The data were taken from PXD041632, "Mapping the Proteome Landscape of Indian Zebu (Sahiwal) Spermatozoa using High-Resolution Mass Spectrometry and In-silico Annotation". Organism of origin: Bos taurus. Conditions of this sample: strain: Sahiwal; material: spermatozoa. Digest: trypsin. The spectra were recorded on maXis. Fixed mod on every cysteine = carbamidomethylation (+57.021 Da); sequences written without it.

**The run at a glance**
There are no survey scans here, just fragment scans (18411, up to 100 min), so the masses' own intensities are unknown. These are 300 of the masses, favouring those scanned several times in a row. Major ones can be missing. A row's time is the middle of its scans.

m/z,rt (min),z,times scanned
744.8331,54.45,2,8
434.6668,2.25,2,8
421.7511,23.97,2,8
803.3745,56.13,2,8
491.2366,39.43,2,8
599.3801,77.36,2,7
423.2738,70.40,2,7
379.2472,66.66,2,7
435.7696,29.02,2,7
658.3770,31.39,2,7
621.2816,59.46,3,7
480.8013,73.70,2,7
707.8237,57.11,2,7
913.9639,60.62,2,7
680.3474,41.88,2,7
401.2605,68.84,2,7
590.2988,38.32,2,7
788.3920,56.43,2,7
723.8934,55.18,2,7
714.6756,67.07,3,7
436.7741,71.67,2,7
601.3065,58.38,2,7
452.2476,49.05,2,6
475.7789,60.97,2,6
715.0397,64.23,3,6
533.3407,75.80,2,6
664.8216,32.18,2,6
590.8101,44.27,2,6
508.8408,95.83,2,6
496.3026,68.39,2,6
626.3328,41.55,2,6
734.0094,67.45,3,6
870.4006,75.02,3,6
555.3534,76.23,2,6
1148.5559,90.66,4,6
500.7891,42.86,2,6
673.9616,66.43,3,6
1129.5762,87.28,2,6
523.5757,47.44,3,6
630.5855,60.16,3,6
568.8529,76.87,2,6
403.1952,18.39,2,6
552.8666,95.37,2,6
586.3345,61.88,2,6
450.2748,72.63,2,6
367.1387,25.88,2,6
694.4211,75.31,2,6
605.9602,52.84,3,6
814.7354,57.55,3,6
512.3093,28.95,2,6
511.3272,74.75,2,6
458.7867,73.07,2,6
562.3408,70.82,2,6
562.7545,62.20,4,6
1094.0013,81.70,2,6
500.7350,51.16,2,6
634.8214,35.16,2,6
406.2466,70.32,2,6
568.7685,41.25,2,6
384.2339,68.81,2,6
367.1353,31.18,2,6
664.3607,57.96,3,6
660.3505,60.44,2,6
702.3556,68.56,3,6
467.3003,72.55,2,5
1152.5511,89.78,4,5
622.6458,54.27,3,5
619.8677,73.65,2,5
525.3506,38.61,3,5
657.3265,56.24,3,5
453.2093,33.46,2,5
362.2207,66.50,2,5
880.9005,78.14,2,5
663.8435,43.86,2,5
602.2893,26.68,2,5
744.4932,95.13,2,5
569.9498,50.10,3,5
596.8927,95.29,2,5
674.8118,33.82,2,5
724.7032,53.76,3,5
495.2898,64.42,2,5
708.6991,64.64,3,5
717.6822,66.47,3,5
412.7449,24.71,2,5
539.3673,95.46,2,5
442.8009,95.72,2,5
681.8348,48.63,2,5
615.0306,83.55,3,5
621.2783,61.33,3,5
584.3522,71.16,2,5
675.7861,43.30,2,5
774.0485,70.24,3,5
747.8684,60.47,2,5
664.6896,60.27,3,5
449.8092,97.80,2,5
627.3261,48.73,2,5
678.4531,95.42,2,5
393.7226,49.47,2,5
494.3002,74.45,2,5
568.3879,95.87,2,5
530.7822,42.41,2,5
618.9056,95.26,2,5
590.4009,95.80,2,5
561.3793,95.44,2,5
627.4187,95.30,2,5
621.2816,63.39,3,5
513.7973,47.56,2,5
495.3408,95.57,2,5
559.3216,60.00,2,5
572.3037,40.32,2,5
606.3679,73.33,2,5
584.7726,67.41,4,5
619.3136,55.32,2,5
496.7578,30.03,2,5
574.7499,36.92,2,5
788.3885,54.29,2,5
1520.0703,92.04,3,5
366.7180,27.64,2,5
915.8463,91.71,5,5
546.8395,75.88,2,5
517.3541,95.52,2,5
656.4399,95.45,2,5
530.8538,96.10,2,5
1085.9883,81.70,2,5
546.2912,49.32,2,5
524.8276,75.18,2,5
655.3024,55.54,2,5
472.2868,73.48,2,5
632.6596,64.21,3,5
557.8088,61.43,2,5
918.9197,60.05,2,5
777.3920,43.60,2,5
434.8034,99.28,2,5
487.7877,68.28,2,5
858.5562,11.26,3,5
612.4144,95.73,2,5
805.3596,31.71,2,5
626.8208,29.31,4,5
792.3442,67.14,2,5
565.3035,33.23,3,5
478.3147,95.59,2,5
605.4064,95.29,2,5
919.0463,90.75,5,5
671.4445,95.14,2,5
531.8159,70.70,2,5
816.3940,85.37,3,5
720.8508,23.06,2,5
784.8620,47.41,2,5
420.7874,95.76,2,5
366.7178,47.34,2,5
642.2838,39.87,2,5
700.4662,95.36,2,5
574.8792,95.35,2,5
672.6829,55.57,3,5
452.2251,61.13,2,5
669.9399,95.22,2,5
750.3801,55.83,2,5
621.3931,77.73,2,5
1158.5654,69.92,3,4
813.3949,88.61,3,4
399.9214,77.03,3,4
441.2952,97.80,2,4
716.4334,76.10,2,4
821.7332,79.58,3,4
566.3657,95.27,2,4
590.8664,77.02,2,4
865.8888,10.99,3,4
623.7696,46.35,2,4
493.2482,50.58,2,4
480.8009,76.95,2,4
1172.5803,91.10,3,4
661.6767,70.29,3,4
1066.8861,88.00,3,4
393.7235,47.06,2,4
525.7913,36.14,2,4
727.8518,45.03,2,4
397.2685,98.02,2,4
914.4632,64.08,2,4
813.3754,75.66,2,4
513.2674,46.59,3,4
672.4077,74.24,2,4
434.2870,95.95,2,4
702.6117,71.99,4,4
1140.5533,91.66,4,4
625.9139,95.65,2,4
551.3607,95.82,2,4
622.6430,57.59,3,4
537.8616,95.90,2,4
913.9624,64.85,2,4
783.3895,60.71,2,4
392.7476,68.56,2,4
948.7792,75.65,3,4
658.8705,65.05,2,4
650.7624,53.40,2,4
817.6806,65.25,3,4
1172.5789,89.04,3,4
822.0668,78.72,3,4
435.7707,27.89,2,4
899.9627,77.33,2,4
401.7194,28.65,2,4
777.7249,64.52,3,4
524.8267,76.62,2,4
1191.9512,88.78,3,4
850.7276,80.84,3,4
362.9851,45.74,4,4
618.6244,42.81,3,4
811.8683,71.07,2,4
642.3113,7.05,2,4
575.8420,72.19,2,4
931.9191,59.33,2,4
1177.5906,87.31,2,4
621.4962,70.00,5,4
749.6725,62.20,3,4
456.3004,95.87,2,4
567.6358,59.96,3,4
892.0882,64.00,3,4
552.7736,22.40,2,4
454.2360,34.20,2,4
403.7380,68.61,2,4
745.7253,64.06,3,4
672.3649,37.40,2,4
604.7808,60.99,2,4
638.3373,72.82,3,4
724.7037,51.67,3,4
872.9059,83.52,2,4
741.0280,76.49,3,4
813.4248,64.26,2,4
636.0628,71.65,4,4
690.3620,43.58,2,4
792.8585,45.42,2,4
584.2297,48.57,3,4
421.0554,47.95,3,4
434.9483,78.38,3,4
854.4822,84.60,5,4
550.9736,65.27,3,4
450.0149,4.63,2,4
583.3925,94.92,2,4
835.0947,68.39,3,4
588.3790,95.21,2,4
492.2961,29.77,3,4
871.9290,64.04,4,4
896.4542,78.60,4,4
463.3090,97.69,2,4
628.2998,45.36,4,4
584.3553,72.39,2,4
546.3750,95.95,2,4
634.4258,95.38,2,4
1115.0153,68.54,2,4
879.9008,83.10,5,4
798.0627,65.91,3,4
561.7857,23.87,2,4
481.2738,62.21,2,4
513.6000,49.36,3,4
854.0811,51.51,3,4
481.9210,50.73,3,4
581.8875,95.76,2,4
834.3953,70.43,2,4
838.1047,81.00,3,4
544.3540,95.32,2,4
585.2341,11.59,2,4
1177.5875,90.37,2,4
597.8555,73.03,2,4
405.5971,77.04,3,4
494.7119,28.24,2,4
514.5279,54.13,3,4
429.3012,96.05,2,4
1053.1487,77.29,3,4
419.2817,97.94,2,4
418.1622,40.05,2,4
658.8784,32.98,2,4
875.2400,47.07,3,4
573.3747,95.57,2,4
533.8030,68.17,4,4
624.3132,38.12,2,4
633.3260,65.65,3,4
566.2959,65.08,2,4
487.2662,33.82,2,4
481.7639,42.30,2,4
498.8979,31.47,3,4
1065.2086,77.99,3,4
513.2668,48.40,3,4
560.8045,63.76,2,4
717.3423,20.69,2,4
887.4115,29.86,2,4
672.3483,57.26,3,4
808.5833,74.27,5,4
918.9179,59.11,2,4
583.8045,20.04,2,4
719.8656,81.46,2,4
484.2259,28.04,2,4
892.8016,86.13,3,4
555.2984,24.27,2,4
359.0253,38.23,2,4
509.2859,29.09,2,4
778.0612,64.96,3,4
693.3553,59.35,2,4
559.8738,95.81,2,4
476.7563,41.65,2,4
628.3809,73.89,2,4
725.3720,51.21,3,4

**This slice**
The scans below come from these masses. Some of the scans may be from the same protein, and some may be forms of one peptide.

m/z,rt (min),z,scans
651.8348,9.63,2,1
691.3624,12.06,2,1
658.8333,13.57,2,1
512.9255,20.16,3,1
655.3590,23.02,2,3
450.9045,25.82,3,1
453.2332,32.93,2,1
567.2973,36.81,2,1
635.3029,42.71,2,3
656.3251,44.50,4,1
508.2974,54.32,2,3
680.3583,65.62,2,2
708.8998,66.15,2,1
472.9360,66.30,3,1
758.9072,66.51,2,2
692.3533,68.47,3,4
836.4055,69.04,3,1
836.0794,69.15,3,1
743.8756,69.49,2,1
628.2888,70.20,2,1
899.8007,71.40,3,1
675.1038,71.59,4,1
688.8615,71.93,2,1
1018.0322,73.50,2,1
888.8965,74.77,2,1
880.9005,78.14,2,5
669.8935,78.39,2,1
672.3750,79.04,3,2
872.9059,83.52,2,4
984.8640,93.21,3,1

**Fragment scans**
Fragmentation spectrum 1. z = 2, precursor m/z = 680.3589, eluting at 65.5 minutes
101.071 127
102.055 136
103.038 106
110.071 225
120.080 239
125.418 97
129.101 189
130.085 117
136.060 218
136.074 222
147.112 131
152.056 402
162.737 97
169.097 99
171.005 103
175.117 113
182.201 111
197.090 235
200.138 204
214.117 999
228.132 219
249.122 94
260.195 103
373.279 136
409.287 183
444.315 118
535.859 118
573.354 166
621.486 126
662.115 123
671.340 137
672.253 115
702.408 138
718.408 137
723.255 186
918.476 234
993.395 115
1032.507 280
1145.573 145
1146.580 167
Likeliest peptide: VNLNSEEEALLK at M+1
ID confidence: 0.95
Runners-up: VNLN(deam)SEEEALLK (prob. 0.05)
The 1 Da shift has two readings: isotope or deamidation.
Matched peaks, assuming the first:
147.112 y(1)
260.195 y(2)
373.279 y(3)
444.315 y(4)
573.354 y(5)
702.408 y(6)
918.476 y(8)
1032.507 y(9)
214.117 b(2)
129.101 y(1)-H2O
130.085 y(1)-NH3
197.090 b(2)-NH3
671.340 precursor-NH3(2+)
102.055 E immonium

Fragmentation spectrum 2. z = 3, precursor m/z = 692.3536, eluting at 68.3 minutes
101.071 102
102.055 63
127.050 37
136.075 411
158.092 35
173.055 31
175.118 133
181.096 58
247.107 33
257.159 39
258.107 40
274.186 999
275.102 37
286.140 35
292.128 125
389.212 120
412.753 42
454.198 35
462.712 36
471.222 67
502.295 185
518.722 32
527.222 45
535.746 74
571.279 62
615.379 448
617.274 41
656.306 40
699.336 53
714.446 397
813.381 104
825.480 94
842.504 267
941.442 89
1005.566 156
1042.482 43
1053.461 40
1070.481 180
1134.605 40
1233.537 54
Likeliest peptide: GDLERQNQEYQVLLDVR
ID confidence: 0.99
Matched peaks:
175.118 y(1)
274.186 y(2)
389.212 y(3)
502.295 y(4)
615.379 y(5)
714.446 y(6)
842.504 y(7)
1005.566 y(8)
1134.605 y(9)
173.055 b(2)
286.140 b(3)
571.279 b(5)
699.336 b(6)
813.381 b(7)
941.442 b(8)
471.222 b(8)(2+)
1070.481 b(9)
535.746 b(9)(2+)
1233.537 b(10)
617.274 b(10)(2+)
158.092 y(1)-NH3
257.159 y(2)-NH3
825.480 y(7)-NH3
412.753 y(7)-H2O(2+)
462.712 b(8)-NH3(2+)
1053.461 b(9)-NH3
1042.482 a(9)
258.107 internal-QE
292.128 internal-YQ
101.071 Q immonium
102.055 E immonium
136.075 Y immonium

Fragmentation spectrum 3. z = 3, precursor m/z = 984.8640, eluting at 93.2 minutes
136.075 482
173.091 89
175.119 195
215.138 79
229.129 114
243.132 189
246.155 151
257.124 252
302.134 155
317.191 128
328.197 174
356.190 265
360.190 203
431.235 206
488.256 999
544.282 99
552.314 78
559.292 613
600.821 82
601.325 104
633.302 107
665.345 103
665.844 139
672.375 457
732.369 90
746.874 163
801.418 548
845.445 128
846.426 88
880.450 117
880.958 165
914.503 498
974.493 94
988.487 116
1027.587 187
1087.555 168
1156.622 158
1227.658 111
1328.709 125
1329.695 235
Likeliest peptide: PLTTTSGKKPGMAAREEVLALQAEVAQR
ID confidence: 0.30
Matched peaks:
175.119 y(1)
801.418 y(7)
914.503 y(8)
601.325 b(6)

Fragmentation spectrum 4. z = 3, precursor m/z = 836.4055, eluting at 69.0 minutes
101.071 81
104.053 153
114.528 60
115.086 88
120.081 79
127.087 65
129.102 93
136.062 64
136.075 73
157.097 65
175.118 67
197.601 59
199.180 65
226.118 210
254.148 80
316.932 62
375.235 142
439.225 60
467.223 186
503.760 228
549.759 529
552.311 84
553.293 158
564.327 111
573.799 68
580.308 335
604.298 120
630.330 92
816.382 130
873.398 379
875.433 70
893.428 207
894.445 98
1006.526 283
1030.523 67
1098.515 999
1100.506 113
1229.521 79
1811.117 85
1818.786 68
Likeliest peptide: ITDHIPSELVATMPQGPDNDLSR at M+1
ID confidence: 0.99
Matched peaks:
175.118 y(1)
375.235 y(3)
604.298 y(5)
816.382 y(7)
873.398 y(8)
1098.515 y(10)
549.759 y(10)(2+)
467.223 b(4)
580.308 b(5)
893.428 b(8)
1006.526 b(9)
503.760 b(9)(2+)
553.293 b(10)(2+)
894.445 b(17)(2+)
875.433 b(8)-H2O
630.330 b(12)-H2O(2+)
439.225 a(4)
552.311 a(5)
226.118 internal-PQ
101.071 Q immonium
104.053 M immonium

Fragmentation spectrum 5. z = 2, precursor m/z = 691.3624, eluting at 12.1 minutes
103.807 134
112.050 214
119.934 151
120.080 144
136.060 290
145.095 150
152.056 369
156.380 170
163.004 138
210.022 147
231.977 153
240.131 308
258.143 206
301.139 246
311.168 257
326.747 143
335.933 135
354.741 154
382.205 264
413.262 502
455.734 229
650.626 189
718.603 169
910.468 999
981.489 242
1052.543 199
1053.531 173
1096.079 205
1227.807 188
Likeliest peptide: ASVAAAPLTHESAR at M+1
ID confidence: 0.55
Matched peaks:
910.468 y(8)
455.734 y(8)(2+)
1052.543 y(10)
258.143 b(3)
240.131 b(3)-H2O
311.168 b(4)-H2O
382.205 b(5)-H2O

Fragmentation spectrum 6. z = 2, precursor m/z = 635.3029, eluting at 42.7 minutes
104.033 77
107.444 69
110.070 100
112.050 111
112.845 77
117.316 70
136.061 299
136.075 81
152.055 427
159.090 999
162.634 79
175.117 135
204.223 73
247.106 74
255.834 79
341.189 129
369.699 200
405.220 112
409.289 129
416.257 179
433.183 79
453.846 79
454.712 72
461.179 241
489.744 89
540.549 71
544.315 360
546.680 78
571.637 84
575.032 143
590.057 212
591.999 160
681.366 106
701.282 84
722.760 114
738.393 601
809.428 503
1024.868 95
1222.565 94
Likeliest peptide: (pyro)-QYWAGHQQLR
ID confidence: 0.99
Matched peaks:
175.117 y(1)
416.257 y(3)
544.315 y(4)
681.366 y(5)
341.189 y(5)(2+)
738.393 y(6)
369.699 y(6)(2+)
809.428 y(7)
405.220 y(7)(2+)
461.179 b(3)
489.744 y(8)-NH3(2+)
247.106 a(2)
433.183 a(3)
110.070 H immonium
136.075 Y immonium
159.090 W immonium

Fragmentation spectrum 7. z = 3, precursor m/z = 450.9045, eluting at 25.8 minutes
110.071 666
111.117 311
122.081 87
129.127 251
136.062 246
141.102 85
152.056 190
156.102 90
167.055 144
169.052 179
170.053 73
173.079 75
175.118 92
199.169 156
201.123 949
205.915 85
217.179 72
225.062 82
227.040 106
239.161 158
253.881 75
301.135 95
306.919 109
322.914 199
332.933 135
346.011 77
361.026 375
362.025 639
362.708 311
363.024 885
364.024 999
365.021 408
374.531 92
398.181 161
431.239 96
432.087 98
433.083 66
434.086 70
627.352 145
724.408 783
Likeliest peptide: DIPYHPPQQVR at M+1
ID confidence: 0.70
Matched peaks:
175.118 y(1)
627.352 y(5)
724.408 y(6)
362.708 y(6)(2+)
431.239 y(7)(2+)
374.531 y(9)(3+)
201.123 a(2)
398.181 internal-PYH
110.071 H immonium

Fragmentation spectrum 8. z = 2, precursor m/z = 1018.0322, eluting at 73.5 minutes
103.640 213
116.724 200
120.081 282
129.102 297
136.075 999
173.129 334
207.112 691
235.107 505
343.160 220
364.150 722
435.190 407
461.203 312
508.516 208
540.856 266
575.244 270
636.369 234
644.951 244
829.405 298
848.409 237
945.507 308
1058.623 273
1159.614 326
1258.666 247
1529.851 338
Likeliest peptide: no confident match

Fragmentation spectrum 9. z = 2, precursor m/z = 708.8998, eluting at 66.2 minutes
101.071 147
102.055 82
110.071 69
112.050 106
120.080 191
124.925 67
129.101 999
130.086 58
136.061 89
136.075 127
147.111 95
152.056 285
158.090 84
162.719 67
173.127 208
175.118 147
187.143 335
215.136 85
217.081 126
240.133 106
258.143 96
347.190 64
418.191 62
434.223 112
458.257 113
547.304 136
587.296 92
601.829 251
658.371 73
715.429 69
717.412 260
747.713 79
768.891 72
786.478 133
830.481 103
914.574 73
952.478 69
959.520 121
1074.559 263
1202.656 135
Likeliest peptide: TLKDEIAVLSAEK
ID confidence: 0.99
Matched peaks:
147.111 y(1)
347.190 y(3)
434.223 y(4)
547.304 y(5)
717.412 y(7)
1074.559 y(10)
1202.656 y(11)
601.829 y(11)(2+)
658.371 y(12)(2+)
215.136 b(2)
458.257 b(4)
587.296 b(5)
129.101 y(1)-H2O
130.086 y(1)-NH3
258.143 y(2)-H2O
187.143 a(2)
102.055 E immonium

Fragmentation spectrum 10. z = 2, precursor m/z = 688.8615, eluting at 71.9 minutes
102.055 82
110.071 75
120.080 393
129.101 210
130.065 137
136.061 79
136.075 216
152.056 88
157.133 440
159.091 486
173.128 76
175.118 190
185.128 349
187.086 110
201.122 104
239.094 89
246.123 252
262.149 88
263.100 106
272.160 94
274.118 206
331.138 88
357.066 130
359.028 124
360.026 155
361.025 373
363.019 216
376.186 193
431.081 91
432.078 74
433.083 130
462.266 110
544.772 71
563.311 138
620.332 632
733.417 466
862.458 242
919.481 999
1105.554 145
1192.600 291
Likeliest peptide: ALSWGELGTSLSR
ID confidence: 0.99
Matched peaks:
175.118 y(1)
262.149 y(2)
462.266 y(4)
563.311 y(5)
620.332 y(6)
733.417 y(7)
862.458 y(8)
919.481 y(9)
1105.554 y(10)
1192.600 y(11)
185.128 b(2)
272.160 b(3)
544.772 y(10)-NH3(2+)
157.133 a(2)
173.128 internal-LS-CO
201.122 internal-LS
246.123 internal-SW-CO
274.118 internal-SW
331.138 internal-SWG
102.055 E immonium
159.091 W immonium

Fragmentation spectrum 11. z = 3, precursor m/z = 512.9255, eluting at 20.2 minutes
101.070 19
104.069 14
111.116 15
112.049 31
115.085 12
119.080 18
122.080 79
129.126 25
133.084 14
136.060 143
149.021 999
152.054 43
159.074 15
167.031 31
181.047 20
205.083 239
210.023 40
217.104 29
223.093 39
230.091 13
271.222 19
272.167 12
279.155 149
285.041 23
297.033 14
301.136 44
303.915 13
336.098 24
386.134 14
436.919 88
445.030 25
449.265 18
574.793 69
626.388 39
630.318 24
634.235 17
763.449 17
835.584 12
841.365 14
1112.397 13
Likeliest peptide: ASTQPCQHIGALPR at M+1
ID confidence: 0.70
Runners-up: ASTQ(deam)PCQHIGALPR (prob. 0.05)
The 1 Da shift has two readings: isotope or deamidation.
Matched peaks, assuming the first:
272.167 y(2)
626.388 y(6)
763.449 y(7)
574.793 y(10)(2+)
159.074 b(2)
101.070 Q immonium

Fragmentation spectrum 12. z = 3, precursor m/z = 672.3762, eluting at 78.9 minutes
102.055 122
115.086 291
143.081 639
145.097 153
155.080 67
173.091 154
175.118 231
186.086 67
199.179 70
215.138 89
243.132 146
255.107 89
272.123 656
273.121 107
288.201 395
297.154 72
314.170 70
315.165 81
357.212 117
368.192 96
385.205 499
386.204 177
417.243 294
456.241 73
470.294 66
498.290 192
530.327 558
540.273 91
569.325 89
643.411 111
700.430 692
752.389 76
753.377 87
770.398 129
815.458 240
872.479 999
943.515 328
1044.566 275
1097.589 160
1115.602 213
Likeliest peptide: SLSPICPRTRIGLGMISR at M+1
ID confidence: 0.35
Matched peaks:
175.118 y(1)
815.458 y(14)(2+)
385.205 b(4)
498.290 b(5)
456.241 b(8)(2+)
357.212 a(4)
470.294 a(5)

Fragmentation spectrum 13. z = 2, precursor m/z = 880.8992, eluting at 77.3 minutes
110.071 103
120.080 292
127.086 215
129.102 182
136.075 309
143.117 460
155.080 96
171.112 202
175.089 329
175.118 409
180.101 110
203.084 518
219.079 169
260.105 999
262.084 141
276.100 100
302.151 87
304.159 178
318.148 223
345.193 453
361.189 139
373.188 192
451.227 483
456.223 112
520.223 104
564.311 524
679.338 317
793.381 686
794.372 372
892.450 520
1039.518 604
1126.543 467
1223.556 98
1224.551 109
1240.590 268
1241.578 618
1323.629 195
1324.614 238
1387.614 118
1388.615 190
Likeliest peptide: AMGNM(ox)NSFVNDIFER
ID confidence: 0.85
Runners-up: AM(ox)GNMNSFVNDIFER (prob. 0.05)
The peaks do not settle the modification site.
Matched peaks, assuming the first:
175.118 y(1)
304.159 y(2)
451.227 y(3)
564.311 y(4)
679.338 y(5)
793.381 y(6)
892.450 y(7)
1039.518 y(8)
1126.543 y(9)
1240.590 y(10)
1387.614 y(11)
203.084 b(2)
260.105 b(3)
1223.556 y(10)-NH3
1323.629 y(11)-CH4SO
175.089 a(2)
262.084 internal-NM(ox)
120.080 F immonium
1224.551 y(10)-NH3 M+1
1388.615 y(11) M+1

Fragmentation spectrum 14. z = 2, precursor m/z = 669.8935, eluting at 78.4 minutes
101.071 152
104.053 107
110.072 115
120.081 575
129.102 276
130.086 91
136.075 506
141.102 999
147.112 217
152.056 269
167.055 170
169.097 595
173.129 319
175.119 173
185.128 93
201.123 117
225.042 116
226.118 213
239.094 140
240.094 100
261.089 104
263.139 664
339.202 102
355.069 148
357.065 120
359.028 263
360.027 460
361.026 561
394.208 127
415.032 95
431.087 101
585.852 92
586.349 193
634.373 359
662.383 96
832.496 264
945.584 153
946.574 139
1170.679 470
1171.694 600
Likeliest peptide: APPQLGLLASMIK
ID confidence: 0.99
Matched peaks:
147.112 y(1)
662.383 y(6)
832.496 y(8)
945.584 y(9)
1170.679 y(11)
585.852 y(11)(2+)
634.373 y(12)(2+)
169.097 b(2)
394.208 b(4)
129.102 y(1)-H2O
130.086 y(1)-NH3
141.102 a(2)
339.202 internal-PQL
101.071 Q immonium
104.053 M immonium

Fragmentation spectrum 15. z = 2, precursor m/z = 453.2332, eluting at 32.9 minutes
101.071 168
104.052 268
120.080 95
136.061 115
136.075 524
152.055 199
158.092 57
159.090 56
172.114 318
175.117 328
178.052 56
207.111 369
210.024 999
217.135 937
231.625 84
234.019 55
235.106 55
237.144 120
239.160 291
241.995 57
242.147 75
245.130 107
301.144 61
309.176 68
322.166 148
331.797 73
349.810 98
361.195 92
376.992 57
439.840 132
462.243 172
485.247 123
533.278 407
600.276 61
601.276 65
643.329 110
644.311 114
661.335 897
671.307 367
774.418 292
Likeliest peptide: MLQATWR
ID confidence: 0.99
Matched peaks:
175.117 y(1)
361.195 y(2)
462.243 y(3)
533.278 y(4)
661.335 y(5)
774.418 y(6)
245.130 b(2)
158.092 y(1)-NH3
643.329 y(5)-H2O
644.311 y(5)-NH3
322.166 y(5)-H2O(2+)
217.135 a(2)
242.147 internal-LQ
101.071 Q immonium
104.052 M immonium
159.090 W immonium

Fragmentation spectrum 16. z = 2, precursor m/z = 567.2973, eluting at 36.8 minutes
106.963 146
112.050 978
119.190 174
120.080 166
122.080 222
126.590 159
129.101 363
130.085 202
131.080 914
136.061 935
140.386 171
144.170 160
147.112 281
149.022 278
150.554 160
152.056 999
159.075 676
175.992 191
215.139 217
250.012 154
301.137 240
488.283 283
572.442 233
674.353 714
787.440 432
Likeliest peptide: SASTLWNVQK
ID confidence: 0.99
Matched peaks:
147.112 y(1)
488.283 y(4)
674.353 y(5)
787.440 y(6)
159.075 b(2)
129.101 y(1)-H2O
130.085 y(1)-NH3
131.080 a(2)

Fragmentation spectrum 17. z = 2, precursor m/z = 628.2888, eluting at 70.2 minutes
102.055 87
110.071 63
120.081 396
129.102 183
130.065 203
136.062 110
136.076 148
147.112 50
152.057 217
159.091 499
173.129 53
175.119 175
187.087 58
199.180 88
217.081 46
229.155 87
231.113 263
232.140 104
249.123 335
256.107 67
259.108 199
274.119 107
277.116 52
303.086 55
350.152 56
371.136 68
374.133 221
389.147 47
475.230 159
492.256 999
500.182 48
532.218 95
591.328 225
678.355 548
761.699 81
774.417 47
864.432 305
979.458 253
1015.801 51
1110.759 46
Likeliest peptide: EFDWSVPYGR
ID confidence: 0.99
Matched peaks:
175.119 y(1)
232.140 y(2)
492.256 y(4)
591.328 y(5)
678.355 y(6)
864.432 y(7)
979.458 y(8)
277.116 b(2)
475.230 y(4)-NH3
259.108 b(2)-H2O
374.133 b(3)-H2O
102.055 a(1)
249.123 a(2)
256.107 internal-WS-H2O
274.119 internal-WS
371.136 internal-DWS-H2O
389.147 internal-DWS
120.081 F immonium
136.076 Y immonium
159.091 W immonium

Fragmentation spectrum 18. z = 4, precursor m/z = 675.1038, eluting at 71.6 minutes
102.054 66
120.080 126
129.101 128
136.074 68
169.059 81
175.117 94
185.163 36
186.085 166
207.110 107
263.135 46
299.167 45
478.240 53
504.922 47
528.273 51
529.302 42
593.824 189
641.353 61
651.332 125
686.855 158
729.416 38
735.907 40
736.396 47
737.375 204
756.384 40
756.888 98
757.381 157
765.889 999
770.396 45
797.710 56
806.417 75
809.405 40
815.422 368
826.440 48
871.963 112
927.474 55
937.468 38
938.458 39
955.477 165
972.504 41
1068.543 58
Likeliest peptide: ANLEKAQSELLGAADEATRAEIQIR
ID confidence: 0.90
Matched peaks:
175.117 y(1)
729.416 y(6)
529.302 y(9)(2+)
593.824 y(10)(2+)
651.332 y(11)(2+)
686.855 y(12)(2+)
186.085 b(2)
299.167 b(3)
756.384 b(15)(2+)
641.353 y(5)-NH3
169.059 b(2)-NH3
102.054 E immonium

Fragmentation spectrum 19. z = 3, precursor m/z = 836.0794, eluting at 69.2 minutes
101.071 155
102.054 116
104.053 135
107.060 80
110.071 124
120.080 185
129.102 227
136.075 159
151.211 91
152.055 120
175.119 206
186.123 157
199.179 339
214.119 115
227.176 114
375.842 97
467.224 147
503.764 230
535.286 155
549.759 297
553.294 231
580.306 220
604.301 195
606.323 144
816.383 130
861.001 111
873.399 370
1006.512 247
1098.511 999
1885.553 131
Likeliest peptide: ITDHIPSELVATMPQGPDNDLSR
ID confidence: 0.90
Matched peaks:
175.119 y(1)
604.301 y(5)
816.383 y(7)
873.399 y(8)
1098.511 y(10)
549.759 y(10)(2+)
467.224 b(4)
580.306 b(5)
1006.512 b(9)
503.764 b(9)(2+)
553.294 b(10)(2+)
101.071 Q immonium
102.054 E immonium
104.053 M immonium
110.071 H immonium

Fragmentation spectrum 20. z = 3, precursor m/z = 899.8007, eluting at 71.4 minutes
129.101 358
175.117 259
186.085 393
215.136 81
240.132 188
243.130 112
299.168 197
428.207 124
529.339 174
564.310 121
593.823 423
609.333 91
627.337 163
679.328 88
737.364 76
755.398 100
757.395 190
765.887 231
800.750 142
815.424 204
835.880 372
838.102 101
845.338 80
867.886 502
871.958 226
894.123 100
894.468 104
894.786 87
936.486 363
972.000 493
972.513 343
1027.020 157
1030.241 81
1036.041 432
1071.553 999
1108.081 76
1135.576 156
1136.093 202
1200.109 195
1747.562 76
Same neutral mass as scan 18, at another charge and at about the same time. The peaks in common include that scan's b(2), b(3), y(1) and y(10)(2+).
Likeliest peptide: ANLEKAQSELLGAADEATRAEIQIR
ID confidence: 0.90
Matched peaks:
175.117 y(1)
529.339 y(4)
593.823 y(10)(2+)
972.000 y(18)(2+)
1036.041 y(19)(2+)
1071.553 y(20)(2+)
1200.109 y(22)(2+)
838.102 y(23)(3+)
186.085 b(2)
299.168 b(3)
428.207 b(4)
627.337 b(6)
755.398 b(7)
1027.020 y(19)-H2O(2+)
609.333 b(6)-H2O
894.123 precursor-NH3(3+)
215.136 internal-LE-CO
243.130 internal-LE

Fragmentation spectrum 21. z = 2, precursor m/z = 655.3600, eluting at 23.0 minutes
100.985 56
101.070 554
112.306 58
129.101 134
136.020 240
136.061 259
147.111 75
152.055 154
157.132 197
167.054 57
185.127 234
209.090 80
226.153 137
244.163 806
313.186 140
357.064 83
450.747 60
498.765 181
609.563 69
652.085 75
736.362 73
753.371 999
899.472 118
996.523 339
Likeliest peptide: LAQPPVTSGVDPK at M+1
ID confidence: 0.90
Matched peaks:
147.111 y(1)
244.163 y(2)
899.472 y(9)
996.523 y(10)
498.765 y(10)(2+)
185.127 b(2)
313.186 b(3)
129.101 y(1)-H2O
226.153 y(2)-H2O
157.132 a(2)
101.070 Q immonium

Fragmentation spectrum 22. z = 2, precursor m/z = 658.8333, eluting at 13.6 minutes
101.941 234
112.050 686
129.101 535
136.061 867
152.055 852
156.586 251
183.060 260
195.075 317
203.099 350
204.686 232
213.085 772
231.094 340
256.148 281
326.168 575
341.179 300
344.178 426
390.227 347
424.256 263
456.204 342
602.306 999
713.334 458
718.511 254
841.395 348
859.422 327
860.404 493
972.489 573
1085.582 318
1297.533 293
Likeliest peptide: ETLLEQPDKDK at M+1
ID confidence: 0.90
Matched peaks:
390.227 y(3)
602.306 y(5)
859.422 y(7)
972.489 y(8)
1085.582 y(9)
231.094 b(2)
344.178 b(3)
129.101 y(1)-H2O
713.334 y(6)-NH3
841.395 y(7)-H2O
213.085 b(2)-H2O
326.168 b(3)-H2O
203.099 a(2)
341.179 internal-PDK
456.204 internal-PDKD

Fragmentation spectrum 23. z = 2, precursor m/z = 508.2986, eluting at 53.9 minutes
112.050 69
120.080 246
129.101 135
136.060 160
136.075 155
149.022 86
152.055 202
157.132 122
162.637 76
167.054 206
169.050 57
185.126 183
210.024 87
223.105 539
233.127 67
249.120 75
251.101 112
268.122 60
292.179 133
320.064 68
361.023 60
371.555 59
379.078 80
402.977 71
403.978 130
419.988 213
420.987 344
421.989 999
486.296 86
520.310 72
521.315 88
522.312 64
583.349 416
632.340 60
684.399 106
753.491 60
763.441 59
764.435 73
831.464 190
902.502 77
Likeliest peptide: IAFTPPLTR
ID confidence: 0.99
Matched peaks:
486.296 y(4)
583.349 y(5)
292.179 y(5)(2+)
684.399 y(6)
831.464 y(7)
902.502 y(8)
185.126 b(2)
157.132 a(2)
120.080 F immonium

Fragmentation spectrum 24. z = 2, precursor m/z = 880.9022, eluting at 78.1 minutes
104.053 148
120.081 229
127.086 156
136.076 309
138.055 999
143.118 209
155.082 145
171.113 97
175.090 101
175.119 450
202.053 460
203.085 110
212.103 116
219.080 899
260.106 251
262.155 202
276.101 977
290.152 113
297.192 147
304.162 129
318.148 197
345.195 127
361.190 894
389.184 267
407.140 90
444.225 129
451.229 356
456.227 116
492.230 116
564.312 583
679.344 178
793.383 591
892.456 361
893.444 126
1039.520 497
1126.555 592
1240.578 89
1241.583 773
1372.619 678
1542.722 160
Likeliest peptide: no reliable match

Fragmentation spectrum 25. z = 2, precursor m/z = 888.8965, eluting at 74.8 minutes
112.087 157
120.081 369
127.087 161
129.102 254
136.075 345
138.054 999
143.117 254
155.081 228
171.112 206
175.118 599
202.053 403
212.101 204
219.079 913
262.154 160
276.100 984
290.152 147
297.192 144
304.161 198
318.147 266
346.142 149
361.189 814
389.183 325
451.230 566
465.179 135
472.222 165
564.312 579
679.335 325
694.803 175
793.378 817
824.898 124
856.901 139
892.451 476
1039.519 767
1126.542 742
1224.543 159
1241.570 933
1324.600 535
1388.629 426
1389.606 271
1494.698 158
Compared with scan 13, the neutral mass is about 15.99 Da heavier. Shared peaks include scan 13's y(2), y(3), y(4), y(5), y(6), y(7), y(8) and y(9). Moved by the same mass: that scan's b(2) to 219.079, b(3) to 276.100.
Likeliest peptide: AM(ox)GNM(ox)NSFVNDIFER
ID confidence: 0.90
Matched peaks:
175.118 y(1)
304.161 y(2)
451.230 y(3)
564.312 y(4)
679.335 y(5)
793.378 y(6)
892.451 y(7)
1039.519 y(8)
1126.542 y(9)
219.079 b(2)
276.100 b(3)
1494.698 y(13)-CH4SO
155.081 b(2)-CH4SO
212.101 b(3)-CH4SO
361.189 internal-FVN
112.087 R-NH3 immonium
120.081 F immonium

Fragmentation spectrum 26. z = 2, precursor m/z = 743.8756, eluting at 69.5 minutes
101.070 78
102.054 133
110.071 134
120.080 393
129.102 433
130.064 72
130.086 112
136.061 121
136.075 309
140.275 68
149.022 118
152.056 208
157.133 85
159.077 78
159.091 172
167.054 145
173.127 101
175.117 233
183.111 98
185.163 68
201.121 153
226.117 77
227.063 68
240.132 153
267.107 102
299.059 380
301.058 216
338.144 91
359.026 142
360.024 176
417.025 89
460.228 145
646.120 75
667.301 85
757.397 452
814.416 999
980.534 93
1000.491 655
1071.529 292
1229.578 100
Likeliest peptide: GSLSAAWGPSLGPMR
ID confidence: 0.90
Matched peaks:
175.117 y(1)
460.228 y(4)
757.397 y(7)
814.416 y(8)
1000.491 y(9)
1071.529 y(10)
240.132 b(3)-H2O
159.077 internal-SA
173.127 internal-SL-CO
183.111 internal-SL-H2O
201.121 internal-SL
159.091 W immonium

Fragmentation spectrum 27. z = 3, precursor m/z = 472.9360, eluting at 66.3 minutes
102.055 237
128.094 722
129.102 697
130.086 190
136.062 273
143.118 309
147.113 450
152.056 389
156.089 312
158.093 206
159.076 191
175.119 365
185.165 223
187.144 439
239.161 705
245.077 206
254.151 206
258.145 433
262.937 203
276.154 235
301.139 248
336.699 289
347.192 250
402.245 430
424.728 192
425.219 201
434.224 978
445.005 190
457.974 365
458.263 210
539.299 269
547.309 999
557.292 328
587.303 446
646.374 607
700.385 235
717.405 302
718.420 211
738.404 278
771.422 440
Same neutral mass as scan 9, in a different charge state and at about the same time. Shared peaks include that scan's b(4), b(5), y(1), y(3), y(4), y(5) and y(7).
Likeliest peptide: TLKDEIAVLSAEK
ID confidence: 0.99
Matched peaks:
147.113 y(1)
276.154 y(2)
347.192 y(3)
434.224 y(4)
547.309 y(5)
646.374 y(6)
717.405 y(7)
458.263 b(4)
587.303 b(5)
700.385 b(6)
771.422 b(7)
129.102 y(1)-H2O
130.086 y(1)-NH3
258.145 y(2)-H2O
187.144 a(2)
159.076 internal-SA
245.077 internal-DE
102.055 E immonium

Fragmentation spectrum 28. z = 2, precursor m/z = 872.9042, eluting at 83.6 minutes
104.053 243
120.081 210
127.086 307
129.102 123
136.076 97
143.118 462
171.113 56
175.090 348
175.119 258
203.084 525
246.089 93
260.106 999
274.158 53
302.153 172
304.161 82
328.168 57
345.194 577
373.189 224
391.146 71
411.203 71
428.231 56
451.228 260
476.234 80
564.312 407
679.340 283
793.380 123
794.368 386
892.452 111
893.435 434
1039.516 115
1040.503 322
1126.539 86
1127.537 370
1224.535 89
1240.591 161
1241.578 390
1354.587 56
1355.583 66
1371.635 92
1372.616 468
Likeliest peptide: unassigned

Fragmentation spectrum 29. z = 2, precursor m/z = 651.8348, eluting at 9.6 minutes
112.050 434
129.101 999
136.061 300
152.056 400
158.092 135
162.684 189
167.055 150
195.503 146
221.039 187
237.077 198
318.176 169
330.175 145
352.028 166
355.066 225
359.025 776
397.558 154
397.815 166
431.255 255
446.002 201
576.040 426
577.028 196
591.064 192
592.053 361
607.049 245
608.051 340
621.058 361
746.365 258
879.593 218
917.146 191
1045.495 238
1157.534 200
Likeliest peptide: KQEAVEADLGNK at M+1
ID confidence: 0.75
Matched peaks:
318.176 y(3)
431.255 y(4)
746.365 y(7)
129.101 y(1)-H2O

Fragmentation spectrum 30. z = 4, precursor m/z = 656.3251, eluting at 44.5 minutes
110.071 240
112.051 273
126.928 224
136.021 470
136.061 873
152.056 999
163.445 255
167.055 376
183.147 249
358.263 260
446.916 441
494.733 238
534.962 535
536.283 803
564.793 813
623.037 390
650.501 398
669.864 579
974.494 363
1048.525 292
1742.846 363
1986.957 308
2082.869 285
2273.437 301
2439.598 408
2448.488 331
Likeliest peptide: none found

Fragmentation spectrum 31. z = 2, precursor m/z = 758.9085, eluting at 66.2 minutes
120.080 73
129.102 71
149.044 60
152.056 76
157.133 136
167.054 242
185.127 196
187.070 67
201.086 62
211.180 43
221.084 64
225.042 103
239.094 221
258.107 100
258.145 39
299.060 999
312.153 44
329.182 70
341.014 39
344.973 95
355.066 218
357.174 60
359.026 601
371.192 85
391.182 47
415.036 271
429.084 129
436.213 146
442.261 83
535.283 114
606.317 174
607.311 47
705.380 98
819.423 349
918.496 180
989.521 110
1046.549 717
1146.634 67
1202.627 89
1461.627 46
Likeliest peptide: unidentified

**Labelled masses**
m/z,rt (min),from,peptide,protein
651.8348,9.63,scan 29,KQEAVEADLGNK at M+1 (uncertain),"SPATA31F3, if the peptide is right"
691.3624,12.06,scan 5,ASVAAAPLTHESAR at M+1 (uncertain),"IQCN, if the peptide is right"
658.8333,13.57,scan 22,ETLLEQPDKDK at M+1,IQCN
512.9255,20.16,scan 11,ASTQPCQHIGALPR at M+1 (uncertain),"IQCN, if the peptide is right"
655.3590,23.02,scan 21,LAQPPVTSGVDPK at M+1,IQCN
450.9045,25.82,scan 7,DIPYHPPQQVR at M+1 (uncertain),"IQCN, if the peptide is right"
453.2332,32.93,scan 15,MLQATWR,a variant or close relative of IQCN
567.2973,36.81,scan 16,SASTLWNVQK,LDHC
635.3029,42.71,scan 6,(pyro)-QYWAGHQQLR,SPATA31F3
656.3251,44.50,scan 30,unknown,-
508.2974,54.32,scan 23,IAFTPPLTR,IL4I1
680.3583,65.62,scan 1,VNLNSEEEALLK at M+1,LDHC
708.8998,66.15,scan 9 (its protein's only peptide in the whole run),TLKDEIAVLSAEK,SPATA18 (rests on one peptide)
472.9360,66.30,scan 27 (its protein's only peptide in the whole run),TLKDEIAVLSAEK,SPATA18 (rests on one peptide)
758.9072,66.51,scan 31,unknown,-
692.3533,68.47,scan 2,GDLERQNQEYQVLLDVR,-
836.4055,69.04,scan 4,ITDHIPSELVATMPQGPDNDLSR at M+1,IQCN
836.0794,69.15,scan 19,ITDHIPSELVATMPQGPDNDLSR,IQCN
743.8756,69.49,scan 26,GSLSAAWGPSLGPMR,IQCN
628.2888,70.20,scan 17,EFDWSVPYGR,IL4I1
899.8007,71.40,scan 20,ANLEKAQSELLGAADEATRAEIQIR,ATP5F1D
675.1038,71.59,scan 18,ANLEKAQSELLGAADEATRAEIQIR,ATP5F1D
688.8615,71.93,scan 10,ALSWGELGTSLSR,IQCN
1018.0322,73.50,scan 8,unknown,-
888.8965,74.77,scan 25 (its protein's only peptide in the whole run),AM(ox)GNM(ox)NSFVNDIFER,H2BC15 (rests on one peptide)
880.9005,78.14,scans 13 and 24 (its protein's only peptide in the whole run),AMGNM(ox)NSFVNDIFER (site uncertain),H2BC15 (rests on one peptide)
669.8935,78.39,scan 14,APPQLGLLASMIK,IQCN
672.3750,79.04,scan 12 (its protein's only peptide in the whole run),SLSPICPRTRIGLGMISR at M+1 (only a guess),"SPATA18, if the peptide is right (rests on one peptide)"
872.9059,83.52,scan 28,unknown,-
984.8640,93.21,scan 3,PLTTTSGKKPGMAAREEVLALQAEVAQR (only a guess),-

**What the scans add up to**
- Scans 1 and 16: 2 peptides of L-lactate dehydrogenase (LDHC, E1BNS9). These scans cover residues 306-317 and 319-328 of its 332 residues.
- Scans 4, 10, 14, 15, 19, 21, 22 and 26: 7 peptides of IQ motif containing N (IQCN, A0A3Q1MGG8) or of its close relatives. Scans 5, 7 and 11 may belong here too.
- Scans 17 and 23: 2 peptides of L-amino-acid oxidase (IL4I1, F1N191). These scans cover residues 341-349 and 482-491 of its 589 residues.